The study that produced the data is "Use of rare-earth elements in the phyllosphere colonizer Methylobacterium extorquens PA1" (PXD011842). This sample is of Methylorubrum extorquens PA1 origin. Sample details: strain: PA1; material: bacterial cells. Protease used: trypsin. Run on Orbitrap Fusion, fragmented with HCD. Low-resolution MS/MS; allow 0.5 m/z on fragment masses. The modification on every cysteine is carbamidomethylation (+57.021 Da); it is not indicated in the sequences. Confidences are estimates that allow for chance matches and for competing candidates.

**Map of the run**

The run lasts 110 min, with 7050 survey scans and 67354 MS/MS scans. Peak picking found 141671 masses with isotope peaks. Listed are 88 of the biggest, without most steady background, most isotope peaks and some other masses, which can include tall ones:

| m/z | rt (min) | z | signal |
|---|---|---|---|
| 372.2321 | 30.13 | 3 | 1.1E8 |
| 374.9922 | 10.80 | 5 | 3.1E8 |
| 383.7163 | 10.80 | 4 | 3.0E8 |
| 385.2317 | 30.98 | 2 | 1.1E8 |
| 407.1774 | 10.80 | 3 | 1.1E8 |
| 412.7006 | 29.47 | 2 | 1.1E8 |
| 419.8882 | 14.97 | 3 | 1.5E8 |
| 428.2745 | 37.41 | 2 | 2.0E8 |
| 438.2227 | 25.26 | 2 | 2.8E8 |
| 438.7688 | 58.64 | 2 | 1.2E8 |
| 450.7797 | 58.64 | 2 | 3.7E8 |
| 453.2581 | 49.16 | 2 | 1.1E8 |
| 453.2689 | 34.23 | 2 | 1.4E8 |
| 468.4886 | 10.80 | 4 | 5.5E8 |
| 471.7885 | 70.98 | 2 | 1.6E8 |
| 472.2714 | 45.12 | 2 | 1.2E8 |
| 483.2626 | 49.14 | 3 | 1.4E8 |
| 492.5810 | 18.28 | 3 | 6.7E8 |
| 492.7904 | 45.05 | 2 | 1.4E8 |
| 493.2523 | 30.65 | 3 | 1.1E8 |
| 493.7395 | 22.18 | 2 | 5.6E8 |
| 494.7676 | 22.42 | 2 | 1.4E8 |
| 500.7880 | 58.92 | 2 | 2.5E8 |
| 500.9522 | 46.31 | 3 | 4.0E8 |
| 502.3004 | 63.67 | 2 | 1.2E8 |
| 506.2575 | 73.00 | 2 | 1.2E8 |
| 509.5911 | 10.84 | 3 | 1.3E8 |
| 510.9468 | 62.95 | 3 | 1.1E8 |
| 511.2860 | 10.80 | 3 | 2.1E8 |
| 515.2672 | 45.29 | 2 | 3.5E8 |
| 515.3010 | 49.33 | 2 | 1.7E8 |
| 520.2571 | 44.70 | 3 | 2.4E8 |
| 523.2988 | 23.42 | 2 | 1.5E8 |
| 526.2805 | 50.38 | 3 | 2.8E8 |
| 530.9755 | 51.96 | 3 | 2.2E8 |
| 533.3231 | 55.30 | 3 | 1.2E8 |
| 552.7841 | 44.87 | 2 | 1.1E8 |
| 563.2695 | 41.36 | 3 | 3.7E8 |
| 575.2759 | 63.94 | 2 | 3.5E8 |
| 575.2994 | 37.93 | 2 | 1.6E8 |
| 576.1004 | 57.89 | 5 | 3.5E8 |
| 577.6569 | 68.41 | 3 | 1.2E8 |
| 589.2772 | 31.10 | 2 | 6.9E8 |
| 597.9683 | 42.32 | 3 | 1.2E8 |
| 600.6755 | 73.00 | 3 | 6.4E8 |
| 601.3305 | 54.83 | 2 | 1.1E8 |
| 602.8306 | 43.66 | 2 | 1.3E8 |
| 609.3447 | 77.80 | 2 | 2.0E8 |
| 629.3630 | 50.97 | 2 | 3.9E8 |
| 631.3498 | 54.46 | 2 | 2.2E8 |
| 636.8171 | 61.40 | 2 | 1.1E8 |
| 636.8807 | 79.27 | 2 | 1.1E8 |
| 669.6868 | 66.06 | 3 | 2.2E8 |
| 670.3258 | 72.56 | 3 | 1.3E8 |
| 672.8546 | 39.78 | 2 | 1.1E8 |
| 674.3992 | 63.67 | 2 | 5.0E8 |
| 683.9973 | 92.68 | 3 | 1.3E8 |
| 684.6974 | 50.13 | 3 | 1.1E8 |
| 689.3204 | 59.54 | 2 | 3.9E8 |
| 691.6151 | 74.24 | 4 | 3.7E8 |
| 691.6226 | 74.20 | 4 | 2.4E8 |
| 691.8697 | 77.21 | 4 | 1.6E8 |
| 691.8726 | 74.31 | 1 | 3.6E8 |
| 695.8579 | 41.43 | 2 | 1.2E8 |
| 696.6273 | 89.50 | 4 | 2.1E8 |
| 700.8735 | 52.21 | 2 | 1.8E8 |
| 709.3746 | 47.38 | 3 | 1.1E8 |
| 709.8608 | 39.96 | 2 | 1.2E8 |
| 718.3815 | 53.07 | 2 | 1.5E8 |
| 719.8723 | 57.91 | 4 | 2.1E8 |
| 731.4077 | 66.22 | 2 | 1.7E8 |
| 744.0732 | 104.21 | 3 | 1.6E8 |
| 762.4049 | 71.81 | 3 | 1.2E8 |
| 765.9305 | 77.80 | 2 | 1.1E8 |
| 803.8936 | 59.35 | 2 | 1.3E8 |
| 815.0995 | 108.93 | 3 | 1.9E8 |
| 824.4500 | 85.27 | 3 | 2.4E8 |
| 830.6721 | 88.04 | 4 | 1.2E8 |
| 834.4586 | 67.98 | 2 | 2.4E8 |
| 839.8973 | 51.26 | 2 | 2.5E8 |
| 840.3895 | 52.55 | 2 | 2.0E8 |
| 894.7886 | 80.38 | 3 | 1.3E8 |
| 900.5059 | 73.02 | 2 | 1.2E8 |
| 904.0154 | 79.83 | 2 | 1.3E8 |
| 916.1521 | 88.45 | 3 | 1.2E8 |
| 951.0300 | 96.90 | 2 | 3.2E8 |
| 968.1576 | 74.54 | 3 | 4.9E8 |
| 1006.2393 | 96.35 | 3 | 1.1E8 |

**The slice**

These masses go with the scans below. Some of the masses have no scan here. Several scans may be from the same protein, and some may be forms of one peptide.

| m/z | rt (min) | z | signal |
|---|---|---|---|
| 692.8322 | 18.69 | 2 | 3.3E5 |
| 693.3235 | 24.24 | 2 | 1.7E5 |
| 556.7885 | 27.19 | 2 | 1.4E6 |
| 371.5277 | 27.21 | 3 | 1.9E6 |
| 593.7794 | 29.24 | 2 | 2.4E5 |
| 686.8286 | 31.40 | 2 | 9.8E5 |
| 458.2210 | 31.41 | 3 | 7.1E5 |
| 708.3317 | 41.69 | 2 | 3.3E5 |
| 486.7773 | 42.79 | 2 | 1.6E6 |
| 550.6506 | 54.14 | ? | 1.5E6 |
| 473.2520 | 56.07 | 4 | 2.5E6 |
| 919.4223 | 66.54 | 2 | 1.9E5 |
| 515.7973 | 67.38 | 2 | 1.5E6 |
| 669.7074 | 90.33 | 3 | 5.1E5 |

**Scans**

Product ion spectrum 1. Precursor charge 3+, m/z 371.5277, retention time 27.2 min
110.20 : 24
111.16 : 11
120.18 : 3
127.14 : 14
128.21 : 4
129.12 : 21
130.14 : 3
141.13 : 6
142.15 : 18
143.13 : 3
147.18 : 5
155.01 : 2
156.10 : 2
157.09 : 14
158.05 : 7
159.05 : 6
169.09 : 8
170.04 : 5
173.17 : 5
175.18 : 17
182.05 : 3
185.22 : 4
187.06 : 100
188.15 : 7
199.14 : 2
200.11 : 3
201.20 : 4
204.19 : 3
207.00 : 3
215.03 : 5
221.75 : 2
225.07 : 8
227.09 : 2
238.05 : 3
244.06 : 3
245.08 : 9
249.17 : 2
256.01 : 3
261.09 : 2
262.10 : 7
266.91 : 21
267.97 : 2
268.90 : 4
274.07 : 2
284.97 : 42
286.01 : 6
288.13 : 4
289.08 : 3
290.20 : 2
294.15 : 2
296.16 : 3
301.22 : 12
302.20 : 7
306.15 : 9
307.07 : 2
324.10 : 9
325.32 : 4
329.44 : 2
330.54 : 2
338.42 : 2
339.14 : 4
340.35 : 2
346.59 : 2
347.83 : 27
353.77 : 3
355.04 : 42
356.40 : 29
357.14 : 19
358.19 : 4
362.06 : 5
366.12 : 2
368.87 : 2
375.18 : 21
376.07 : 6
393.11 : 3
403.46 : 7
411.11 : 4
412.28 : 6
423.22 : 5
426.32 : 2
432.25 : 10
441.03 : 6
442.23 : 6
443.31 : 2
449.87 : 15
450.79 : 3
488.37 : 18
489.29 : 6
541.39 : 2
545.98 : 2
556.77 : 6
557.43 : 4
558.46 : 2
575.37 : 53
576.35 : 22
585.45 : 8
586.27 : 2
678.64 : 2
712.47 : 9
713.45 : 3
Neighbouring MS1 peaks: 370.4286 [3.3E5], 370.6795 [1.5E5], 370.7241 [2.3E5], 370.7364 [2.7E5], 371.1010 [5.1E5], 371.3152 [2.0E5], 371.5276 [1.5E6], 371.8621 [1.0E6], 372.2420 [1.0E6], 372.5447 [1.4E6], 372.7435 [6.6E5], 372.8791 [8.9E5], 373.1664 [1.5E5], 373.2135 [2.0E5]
Top hit: DVGEHSIISR
How sure: 99%
Close rivals: nothing close
Source protein: Carbon starvation protein A (cstA, A0A2N9AT46, Methylorubrum extorquens)
What each peak is:
imm(H): 110.20
y1-H2O: 157.09
y1: 175.18
a2: 187.06
y2: 262.10
y6-H2O++: 347.83
y3: 375.18
y3 isotope: 376.07
y8++: 449.87
y4: 488.37
y4 isotope: 489.29
y5: 575.37
y5 isotope: 576.35
y6: 712.47
y6 isotope: 713.45

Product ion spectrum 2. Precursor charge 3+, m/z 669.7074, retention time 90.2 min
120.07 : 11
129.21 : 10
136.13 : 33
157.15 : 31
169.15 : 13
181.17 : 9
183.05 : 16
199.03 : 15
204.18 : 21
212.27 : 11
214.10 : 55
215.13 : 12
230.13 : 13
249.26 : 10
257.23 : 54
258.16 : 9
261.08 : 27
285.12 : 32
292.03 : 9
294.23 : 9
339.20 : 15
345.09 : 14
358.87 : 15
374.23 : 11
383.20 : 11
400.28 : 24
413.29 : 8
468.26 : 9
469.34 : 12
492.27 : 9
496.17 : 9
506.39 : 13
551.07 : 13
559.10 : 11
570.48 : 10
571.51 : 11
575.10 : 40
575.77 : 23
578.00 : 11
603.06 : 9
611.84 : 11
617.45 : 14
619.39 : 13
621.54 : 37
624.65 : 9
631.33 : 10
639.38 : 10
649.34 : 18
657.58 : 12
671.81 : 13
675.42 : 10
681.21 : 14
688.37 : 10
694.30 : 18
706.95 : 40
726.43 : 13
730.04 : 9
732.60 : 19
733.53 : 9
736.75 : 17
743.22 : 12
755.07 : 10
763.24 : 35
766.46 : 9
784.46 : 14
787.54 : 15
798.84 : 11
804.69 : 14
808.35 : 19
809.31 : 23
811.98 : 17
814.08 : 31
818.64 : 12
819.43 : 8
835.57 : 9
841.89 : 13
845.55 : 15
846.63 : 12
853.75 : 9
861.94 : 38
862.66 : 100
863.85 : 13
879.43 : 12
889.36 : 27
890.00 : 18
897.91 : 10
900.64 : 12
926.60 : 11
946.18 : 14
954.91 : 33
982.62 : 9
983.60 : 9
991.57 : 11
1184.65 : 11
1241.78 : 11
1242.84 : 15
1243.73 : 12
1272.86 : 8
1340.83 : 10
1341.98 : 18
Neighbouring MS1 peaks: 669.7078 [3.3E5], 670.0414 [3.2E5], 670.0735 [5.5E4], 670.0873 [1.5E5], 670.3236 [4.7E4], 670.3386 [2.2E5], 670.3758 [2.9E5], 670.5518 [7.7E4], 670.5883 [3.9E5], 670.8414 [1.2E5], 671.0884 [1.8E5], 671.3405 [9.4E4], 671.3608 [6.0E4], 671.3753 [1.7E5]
Top hit: VGGAPTLAVGMAHIISSAIGGK
How sure: 99%
Close rivals: nothing close
Source protein: Carbon starvation protein A (cstA, A0A2N9AT46, Methylorubrum extorquens)
What each peak is:
a2 or y1-H2O: 129.21
b2: 157.15
y2: 204.18
b3: 214.10
a4: 257.23
y3: 261.08
b4: 285.12
y4: 374.23
y18+++: 575.10
y7: 619.39
y13++: 621.54
b8-H2O: 649.34
y8: 732.60
y8 isotope: 733.53
y16++: 763.24
b9: 766.46
y9: 845.55
y18++: 861.94
y19++: 897.91
y21++: 954.91
y10: 982.62
y12: 1184.65
y13: 1241.78
y14: 1340.83

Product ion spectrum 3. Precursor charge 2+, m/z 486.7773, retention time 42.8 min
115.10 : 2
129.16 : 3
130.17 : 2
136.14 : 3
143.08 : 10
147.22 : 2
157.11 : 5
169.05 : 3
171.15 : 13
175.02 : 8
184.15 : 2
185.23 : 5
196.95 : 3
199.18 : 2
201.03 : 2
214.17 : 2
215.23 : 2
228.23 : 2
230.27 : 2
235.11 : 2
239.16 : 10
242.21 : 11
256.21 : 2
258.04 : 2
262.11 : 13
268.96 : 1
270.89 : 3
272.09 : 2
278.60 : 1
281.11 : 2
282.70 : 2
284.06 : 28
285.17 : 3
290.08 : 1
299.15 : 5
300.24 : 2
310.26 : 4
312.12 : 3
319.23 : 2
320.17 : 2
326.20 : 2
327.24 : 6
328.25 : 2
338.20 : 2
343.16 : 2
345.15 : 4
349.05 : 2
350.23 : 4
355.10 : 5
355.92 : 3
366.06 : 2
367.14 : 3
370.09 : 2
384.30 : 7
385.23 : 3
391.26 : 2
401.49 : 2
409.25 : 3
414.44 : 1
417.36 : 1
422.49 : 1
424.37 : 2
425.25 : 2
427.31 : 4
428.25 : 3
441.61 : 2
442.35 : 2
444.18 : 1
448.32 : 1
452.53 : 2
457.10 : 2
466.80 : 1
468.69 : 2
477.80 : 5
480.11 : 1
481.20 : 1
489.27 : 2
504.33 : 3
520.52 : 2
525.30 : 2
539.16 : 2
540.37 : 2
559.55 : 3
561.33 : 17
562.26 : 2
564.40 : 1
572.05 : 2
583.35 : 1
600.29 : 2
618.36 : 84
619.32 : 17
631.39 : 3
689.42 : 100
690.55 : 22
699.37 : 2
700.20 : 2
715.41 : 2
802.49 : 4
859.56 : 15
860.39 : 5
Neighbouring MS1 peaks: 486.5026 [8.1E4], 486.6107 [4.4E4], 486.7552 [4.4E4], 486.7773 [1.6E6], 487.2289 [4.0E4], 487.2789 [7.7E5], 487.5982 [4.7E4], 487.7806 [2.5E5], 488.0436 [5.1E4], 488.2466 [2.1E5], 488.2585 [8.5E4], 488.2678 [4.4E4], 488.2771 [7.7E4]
Top hit: LGIAGGLESR
How sure: 99%
Close rivals: nothing close
Source protein: Uncharacterized protein (TK0001_4918, A0A2N9AW06, Methylorubrum extorquens)
What each peak is:
a2: 143.08
y1-H2O: 157.11
b2: 171.15
y1: 175.02
a3: 256.21
y2: 262.11
b3: 284.06
a4: 327.24
a5: 384.30
y4: 504.33
y5: 561.33
y5 isotope: 562.26
y6-H2O: 600.29
y6: 618.36
y6 isotope: 619.32
y7: 689.42
y7 isotope: 690.55
y8: 802.49
y9: 859.56
y9 isotope: 860.39

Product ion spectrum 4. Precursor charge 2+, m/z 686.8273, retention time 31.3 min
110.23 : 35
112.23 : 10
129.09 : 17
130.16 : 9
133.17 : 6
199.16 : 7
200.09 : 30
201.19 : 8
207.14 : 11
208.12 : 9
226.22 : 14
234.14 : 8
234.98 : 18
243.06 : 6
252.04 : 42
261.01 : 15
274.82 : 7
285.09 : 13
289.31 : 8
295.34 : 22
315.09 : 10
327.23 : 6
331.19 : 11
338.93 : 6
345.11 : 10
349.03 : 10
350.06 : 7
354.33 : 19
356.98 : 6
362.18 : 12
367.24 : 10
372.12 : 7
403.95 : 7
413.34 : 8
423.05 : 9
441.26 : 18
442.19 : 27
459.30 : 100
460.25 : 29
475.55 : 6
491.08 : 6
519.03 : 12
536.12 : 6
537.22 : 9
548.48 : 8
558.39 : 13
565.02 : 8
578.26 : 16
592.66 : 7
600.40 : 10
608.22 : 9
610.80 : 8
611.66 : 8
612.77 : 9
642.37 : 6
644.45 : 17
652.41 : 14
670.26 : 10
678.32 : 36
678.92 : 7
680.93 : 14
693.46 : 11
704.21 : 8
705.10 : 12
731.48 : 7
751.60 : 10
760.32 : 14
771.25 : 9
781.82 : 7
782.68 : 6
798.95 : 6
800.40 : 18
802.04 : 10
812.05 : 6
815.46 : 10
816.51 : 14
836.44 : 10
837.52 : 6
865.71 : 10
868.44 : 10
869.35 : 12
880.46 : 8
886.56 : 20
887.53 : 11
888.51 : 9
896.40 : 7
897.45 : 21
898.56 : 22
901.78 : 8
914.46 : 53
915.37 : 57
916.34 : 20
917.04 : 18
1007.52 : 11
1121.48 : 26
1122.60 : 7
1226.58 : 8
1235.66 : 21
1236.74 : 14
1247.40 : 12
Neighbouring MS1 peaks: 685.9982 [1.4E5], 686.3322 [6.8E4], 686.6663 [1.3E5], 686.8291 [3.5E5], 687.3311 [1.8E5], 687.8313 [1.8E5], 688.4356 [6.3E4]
Top hit: HNDGLDYVPTNK
How sure: 99%
Close rivals: nothing close
Source protein: Carbon starvation protein A (cstA, A0A2N9AT46, Methylorubrum extorquens)
What each peak is:
y1-H2O: 129.09
b2-H2O: 234.14
b2-NH3: 234.98
y2-H2O: 243.06
b2: 252.04
y2: 261.01
a3: 338.93
y3-NH3: 345.11
b3-H2O: 349.03
y3: 362.18
b3: 367.24
y4-H2O: 441.26
y4-NH3: 442.19
y4: 459.30
y4 isotope: 460.25
b5: 537.22
y5: 558.39
b6: 652.41
b7: 815.46
y7: 836.44
y7 isotope: 837.52
b8-H2O: 896.40
b8-NH3: 897.45
b8: 914.46
y10: 1121.48
y10 isotope: 1122.60
b11: 1226.58
y11: 1235.66
y11 isotope: 1236.74

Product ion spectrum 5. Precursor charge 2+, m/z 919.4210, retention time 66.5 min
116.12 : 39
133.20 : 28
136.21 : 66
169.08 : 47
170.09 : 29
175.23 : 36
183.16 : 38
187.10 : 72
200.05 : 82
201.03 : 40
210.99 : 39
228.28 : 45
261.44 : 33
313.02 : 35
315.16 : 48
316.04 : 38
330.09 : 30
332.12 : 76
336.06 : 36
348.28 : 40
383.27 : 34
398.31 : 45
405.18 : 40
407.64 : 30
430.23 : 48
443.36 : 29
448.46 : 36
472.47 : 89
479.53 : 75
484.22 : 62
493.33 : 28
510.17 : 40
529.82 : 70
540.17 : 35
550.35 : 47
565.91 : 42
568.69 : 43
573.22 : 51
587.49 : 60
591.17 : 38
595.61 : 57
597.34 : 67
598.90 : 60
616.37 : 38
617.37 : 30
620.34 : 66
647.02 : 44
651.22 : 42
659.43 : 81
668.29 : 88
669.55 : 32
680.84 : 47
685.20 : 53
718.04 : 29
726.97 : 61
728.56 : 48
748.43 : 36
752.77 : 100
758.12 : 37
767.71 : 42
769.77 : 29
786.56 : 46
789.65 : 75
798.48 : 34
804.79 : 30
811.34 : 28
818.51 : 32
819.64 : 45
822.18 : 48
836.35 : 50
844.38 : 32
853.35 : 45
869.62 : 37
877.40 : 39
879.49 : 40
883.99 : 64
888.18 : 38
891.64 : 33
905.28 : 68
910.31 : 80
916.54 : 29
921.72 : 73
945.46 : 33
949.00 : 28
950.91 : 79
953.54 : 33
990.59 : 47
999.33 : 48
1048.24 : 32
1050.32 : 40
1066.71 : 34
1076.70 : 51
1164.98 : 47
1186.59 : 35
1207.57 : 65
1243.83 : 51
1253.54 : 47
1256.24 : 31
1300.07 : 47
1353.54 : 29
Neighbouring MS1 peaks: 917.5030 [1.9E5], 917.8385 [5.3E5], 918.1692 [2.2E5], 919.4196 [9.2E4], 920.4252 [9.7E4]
Top hit: unassigned

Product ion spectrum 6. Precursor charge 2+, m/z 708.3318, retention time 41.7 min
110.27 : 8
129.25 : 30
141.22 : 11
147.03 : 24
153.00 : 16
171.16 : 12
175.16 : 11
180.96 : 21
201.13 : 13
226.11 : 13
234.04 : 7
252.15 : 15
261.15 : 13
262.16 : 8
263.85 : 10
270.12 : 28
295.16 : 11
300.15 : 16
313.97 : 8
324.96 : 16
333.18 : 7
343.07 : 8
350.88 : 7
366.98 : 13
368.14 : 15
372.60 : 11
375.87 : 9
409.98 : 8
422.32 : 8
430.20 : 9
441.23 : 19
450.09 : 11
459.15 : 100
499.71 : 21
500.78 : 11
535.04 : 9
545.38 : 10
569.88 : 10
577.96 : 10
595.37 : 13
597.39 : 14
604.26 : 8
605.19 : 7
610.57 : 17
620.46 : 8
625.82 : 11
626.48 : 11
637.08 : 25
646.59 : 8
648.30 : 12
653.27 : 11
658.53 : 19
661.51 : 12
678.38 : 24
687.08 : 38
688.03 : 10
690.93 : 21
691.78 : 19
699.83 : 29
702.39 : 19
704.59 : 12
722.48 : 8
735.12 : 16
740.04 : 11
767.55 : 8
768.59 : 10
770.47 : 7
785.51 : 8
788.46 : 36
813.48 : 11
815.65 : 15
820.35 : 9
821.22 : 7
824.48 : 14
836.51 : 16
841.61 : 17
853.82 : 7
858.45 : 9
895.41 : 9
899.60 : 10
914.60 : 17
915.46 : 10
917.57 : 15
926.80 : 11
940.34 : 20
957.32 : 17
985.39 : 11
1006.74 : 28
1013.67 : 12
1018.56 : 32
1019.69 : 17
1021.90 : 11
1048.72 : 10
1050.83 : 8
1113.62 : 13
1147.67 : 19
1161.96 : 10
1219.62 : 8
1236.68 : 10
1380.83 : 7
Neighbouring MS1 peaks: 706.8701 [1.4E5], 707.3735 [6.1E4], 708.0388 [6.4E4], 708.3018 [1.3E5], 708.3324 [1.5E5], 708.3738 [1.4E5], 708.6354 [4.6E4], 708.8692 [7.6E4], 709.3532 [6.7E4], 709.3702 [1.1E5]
Relative to scan 4, the neutral mass is about 43.01 Da heavier. Recurring here: that scan's y2 and y4. Moved by the same mass: that scan's b2 to 295.16, b3 to 409.98, b8 to 957.32.
Top hit: [+43.0058]-HNDGLDYVPTNK
How sure: 90%
Close rivals: nothing close
Source protein: Carbon starvation protein A (cstA, A0A2N9AT46, Methylorubrum extorquens)
What each peak is:
y1: 147.03
a1: 153.00
b1: 180.96
y2: 261.15
b2: 295.16
b3: 409.98
b4-NH3: 450.09
y4: 459.15
b8-NH3: 940.34
b8: 957.32

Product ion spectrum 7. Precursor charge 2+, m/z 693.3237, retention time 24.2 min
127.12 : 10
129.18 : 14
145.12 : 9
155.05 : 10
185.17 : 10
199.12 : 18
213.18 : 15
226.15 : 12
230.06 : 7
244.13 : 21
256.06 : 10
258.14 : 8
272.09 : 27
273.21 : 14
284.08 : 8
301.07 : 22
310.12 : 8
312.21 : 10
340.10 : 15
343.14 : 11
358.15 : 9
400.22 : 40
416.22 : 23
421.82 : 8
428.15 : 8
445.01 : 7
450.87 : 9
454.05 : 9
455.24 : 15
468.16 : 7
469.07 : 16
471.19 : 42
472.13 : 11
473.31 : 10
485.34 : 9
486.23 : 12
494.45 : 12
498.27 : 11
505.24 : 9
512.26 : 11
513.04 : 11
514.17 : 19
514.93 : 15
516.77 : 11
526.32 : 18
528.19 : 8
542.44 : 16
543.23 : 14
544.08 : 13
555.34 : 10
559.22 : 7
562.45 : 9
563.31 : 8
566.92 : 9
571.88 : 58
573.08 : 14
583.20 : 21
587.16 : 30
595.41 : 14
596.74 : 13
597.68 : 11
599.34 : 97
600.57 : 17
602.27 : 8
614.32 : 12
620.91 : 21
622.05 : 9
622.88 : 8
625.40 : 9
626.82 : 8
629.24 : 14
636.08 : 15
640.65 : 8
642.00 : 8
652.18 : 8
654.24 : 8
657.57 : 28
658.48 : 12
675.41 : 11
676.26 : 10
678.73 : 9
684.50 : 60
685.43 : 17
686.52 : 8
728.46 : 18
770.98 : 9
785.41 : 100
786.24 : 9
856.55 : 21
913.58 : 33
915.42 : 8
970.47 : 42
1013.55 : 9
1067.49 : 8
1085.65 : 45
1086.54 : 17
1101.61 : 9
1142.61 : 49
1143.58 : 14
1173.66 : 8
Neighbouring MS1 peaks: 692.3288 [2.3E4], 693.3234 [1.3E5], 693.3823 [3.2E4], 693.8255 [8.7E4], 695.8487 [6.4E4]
Top hit: SGVGN[+0.9840]GGAGEGAAGARP
How sure: 99%
Close rivals: nothing close
Source protein: Putative pH adaptation potassium efflux system component (PhaD) (TK0001_0685, A0A2N9AIU7, Methylorubrum extorquens)
What each peak is:
b2-H2O: 127.12
b2: 145.12
b3-H2O: 226.15
b3: 244.13
y2: 272.09
b4: 301.07
y3: 343.14
y4: 400.22
b5: 416.22
b6-H2O: 455.24
y5: 471.19
y5 isotope: 472.13
b7-H2O: 512.26
y6: 542.44
y14++: 571.88
b8-H2O: 583.20
y7: 599.34
prec-H2O++: 684.50
y8: 728.46
y9: 785.41
y9 isotope: 786.24
y10: 856.55
y11: 913.58
b12: 915.42
y12: 970.47
y13-H2O: 1067.49
y13: 1085.65
y13 isotope: 1086.54
y14: 1142.61
y14 isotope: 1143.58

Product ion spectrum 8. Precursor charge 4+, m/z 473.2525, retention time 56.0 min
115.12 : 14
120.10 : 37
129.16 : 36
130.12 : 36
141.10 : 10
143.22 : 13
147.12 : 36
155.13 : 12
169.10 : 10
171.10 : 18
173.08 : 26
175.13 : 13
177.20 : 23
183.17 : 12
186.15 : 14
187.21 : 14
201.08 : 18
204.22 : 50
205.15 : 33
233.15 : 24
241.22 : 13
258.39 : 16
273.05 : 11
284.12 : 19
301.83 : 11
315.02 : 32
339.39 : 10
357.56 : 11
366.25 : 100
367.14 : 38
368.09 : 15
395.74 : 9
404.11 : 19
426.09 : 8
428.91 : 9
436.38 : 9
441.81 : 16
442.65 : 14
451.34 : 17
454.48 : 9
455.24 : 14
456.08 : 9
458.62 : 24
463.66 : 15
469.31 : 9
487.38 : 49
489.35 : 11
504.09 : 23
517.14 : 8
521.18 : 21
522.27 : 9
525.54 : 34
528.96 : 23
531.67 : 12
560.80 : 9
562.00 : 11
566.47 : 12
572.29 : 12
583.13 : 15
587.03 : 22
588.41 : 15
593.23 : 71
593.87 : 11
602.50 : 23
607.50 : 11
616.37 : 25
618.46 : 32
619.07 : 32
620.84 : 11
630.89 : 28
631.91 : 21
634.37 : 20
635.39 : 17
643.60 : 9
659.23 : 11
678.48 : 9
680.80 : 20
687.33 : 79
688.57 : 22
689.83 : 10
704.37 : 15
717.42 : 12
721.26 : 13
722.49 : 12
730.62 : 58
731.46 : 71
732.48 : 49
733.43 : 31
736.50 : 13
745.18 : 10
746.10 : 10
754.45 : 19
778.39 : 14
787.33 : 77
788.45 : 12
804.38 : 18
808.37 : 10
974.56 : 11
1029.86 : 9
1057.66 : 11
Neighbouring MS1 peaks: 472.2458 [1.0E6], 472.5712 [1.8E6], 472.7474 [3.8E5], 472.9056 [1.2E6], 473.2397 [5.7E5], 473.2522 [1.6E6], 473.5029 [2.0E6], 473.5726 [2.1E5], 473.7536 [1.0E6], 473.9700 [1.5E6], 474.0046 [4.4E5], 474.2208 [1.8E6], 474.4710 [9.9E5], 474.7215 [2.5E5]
Top hit: IGFLSHADRFSAAIAEGK
How sure: 99%
Close rivals: nothing close
Source protein: Carbon starvation protein A (cstA, A0A2N9AT46, Methylorubrum extorquens)
What each peak is:
imm(F): 120.10
y1-H2O: 129.16
a2: 143.22
y1: 147.12
b2: 171.10
y2-H2O: 186.15
y2: 204.22
y4: 404.11
y14+++: 487.38
y10++: 525.54
y11++: 583.13
y6: 588.41
y17+++: 593.23
b11++: 616.37
y12++: 618.46
y7: 659.23
b13++ or y13++: 687.33
y14++: 730.62
y15++: 787.33

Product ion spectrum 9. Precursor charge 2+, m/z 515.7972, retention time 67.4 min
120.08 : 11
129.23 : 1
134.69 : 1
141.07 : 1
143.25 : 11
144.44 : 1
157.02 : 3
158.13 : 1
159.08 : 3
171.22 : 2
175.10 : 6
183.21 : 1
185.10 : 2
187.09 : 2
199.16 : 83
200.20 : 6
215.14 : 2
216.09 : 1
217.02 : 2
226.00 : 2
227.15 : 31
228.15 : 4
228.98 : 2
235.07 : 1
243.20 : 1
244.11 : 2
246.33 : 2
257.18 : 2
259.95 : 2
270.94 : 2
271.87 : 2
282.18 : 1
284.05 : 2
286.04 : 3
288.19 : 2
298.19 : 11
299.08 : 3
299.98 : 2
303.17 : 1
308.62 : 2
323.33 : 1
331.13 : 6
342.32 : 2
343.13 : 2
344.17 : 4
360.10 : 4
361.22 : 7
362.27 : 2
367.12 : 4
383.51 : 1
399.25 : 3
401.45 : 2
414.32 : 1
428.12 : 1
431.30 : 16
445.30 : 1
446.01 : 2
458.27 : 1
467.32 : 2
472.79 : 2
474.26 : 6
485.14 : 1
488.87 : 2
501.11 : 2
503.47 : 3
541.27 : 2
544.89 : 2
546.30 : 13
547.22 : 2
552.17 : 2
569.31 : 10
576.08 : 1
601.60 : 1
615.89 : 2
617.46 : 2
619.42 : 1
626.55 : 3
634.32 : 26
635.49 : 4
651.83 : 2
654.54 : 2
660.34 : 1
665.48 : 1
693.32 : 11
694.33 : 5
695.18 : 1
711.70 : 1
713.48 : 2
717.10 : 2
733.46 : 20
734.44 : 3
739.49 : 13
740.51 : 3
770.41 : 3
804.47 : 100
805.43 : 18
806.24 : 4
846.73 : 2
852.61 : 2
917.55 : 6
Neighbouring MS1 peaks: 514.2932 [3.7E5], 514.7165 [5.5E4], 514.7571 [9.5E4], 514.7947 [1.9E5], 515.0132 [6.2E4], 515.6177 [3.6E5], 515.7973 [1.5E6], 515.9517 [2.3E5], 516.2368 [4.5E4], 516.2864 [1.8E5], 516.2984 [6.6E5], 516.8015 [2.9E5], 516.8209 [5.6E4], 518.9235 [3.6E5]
Top hit: IIAVCIWR
How sure: 99%
Close rivals: nothing close
Source protein: Uncharacterized protein (TK0001_4918, A0A2N9AW06, Methylorubrum extorquens)
What each peak is:
y1-H2O: 157.02
imm(W): 159.08
y1: 175.10
a2: 199.16
b2: 227.15
b3: 298.19
y2-NH3: 344.17
y2: 361.22
y2 isotope: 362.27
y3: 474.26
y4: 634.32
y4 isotope: 635.49
y5: 733.46
y5 isotope: 734.44
y6: 804.47
y6 isotope: 805.43
y7: 917.55

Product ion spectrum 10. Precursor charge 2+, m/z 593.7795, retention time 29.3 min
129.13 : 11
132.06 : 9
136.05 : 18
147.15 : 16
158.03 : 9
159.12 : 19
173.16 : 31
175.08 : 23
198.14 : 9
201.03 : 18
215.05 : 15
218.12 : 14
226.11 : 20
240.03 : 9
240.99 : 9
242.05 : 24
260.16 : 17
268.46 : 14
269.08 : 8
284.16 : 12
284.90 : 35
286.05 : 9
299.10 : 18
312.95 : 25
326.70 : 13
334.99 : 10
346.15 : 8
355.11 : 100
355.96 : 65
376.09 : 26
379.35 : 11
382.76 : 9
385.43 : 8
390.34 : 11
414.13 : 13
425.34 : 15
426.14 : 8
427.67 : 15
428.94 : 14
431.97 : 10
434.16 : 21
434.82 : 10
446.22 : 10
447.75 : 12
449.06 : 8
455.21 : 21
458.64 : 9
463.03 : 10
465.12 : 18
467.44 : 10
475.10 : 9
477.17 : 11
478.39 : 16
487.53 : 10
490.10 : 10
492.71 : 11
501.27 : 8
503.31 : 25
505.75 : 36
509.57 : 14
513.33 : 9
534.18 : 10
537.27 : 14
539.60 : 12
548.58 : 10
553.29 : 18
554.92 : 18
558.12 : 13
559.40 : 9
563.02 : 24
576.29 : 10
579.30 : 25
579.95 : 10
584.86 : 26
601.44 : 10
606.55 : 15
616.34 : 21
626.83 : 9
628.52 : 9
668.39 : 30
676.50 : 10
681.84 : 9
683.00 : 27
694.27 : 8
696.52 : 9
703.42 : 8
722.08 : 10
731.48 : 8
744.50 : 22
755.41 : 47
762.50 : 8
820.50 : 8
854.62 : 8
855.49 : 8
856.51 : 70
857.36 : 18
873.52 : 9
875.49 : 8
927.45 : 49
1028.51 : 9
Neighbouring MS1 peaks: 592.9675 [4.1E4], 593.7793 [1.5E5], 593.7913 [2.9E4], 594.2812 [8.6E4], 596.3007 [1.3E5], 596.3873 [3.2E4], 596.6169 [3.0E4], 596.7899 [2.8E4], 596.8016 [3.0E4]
Top hit: TGTATSMQSFR
How sure: 99%
Close rivals: nothing close
Source protein: YbdD/YjiX family protein (BK022_00710, A0A1S1PE30, Methylorubrum extorquens)
What each peak is:
b2: 159.12
y1: 175.08
b3: 260.16
y7++: 428.94
b6-H2O: 501.27
y9-H2O++: 505.75
y4: 537.27
prec-H2O++: 584.86
y5: 668.39
y6: 755.41
y7: 856.51
y7 isotope: 857.36
y8: 927.45
y9: 1028.51

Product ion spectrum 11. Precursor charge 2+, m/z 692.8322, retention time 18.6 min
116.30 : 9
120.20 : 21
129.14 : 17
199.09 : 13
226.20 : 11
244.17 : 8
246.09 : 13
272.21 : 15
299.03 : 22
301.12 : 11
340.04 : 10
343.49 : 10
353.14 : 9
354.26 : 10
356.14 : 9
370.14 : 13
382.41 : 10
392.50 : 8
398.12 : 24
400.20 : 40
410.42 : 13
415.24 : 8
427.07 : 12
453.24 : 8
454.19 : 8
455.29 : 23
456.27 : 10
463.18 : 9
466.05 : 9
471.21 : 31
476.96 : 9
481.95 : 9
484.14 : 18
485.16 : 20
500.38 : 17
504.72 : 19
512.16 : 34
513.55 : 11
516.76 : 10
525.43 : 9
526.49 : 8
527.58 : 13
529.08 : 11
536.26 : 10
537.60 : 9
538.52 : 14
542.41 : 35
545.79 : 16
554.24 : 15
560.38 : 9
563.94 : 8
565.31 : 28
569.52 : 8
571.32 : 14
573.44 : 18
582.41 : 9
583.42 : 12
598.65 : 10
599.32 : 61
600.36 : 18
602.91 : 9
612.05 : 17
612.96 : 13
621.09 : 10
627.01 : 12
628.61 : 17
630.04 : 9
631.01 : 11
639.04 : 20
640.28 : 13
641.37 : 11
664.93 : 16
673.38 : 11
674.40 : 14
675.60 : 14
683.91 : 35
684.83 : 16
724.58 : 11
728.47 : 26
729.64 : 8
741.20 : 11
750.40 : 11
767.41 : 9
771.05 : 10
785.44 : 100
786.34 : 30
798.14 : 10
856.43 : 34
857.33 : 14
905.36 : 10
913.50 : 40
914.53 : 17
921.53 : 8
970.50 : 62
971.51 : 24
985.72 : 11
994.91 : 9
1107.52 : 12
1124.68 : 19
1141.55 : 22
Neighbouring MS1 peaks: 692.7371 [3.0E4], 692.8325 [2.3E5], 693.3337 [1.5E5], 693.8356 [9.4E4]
Compared with scan 7, this peptide measures about 0.98 Da lighter. The peaks in common include that scan's y5, y6, y7, y8, y9, y10, y11 and y12.
Top hit: SGVGNGGAGEGAAGARP
How sure: 99%
Close rivals: nothing close
Source protein: Putative pH adaptation potassium efflux system component (PhaD) (TK0001_0685, A0A2N9AIU7, Methylorubrum extorquens)
What each peak is:
b3-H2O: 226.20
b3: 244.17
y2: 272.21
b4: 301.12
b5-NH3: 398.12
y4: 400.20
b5: 415.24
y5-H2O: 453.24
b6-NH3: 455.29
b6-NH3 isotope: 456.27
y5: 471.21
b7-NH3: 512.16
y6: 542.41
y14++: 571.32
y7: 599.32
prec-H2O++: 683.91
y8: 728.47
y8 isotope: 729.64
y9-H2O: 767.41
y9: 785.44
y10: 856.43
y10 isotope: 857.33
y11: 913.50
y11 isotope: 914.53
y12: 970.50
y12 isotope: 971.51
y14: 1141.55

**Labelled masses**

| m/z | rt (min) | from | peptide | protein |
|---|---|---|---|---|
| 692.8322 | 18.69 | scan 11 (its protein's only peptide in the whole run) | SGVGNGGAGEGAAGARP | Putative pH adaptation potassium efflux system component (PhaD) (A0A2N9AIU7) (rests on one peptide) |
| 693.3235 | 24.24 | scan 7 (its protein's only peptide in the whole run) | SGVGN[+0.9840]GGAGEGAAGARP | Putative pH adaptation potassium efflux system component (PhaD) (A0A2N9AIU7) (rests on one peptide) |
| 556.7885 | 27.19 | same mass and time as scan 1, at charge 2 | DVGEHSIISR | cstA |
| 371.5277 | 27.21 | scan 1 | DVGEHSIISR | cstA |
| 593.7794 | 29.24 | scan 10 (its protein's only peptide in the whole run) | TGTATSMQSFR | YbdD/YjiX family protein (A0A1S1PE30) (rests on one peptide) |
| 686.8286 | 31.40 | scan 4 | HNDGLDYVPTNK | cstA |
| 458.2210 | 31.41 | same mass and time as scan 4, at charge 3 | HNDGLDYVPTNK | cstA |
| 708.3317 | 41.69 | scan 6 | [+43.0058]-HNDGLDYVPTNK | cstA |
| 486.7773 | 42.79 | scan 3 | LGIAGGLESR | Uncharacterized protein (A0A2N9AW06) |
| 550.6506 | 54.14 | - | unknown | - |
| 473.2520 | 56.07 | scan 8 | IGFLSHADRFSAAIAEGK | cstA |
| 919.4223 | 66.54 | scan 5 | unknown | - |
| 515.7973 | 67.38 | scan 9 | IIAVCIWR | Uncharacterized protein (A0A2N9AW06) |
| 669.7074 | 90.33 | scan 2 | VGGAPTLAVGMAHIISSAIGGK | cstA |

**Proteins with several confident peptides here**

- Scans 1, 2, 4, 6 and 8: 4 peptides of Carbon starvation protein A (cstA, A0A2N9AT46, Methylorubrum extorquens). These scans cover residues 74-85, 429-460 and 603-620 of its 685 residues.
- Scans 3 and 9: 2 peptides of Uncharacterized protein (TK0001_4918, A0A2N9AW06, Methylorubrum extorquens). These scans cover residues 34-43 and 52-59 of its 97 residues.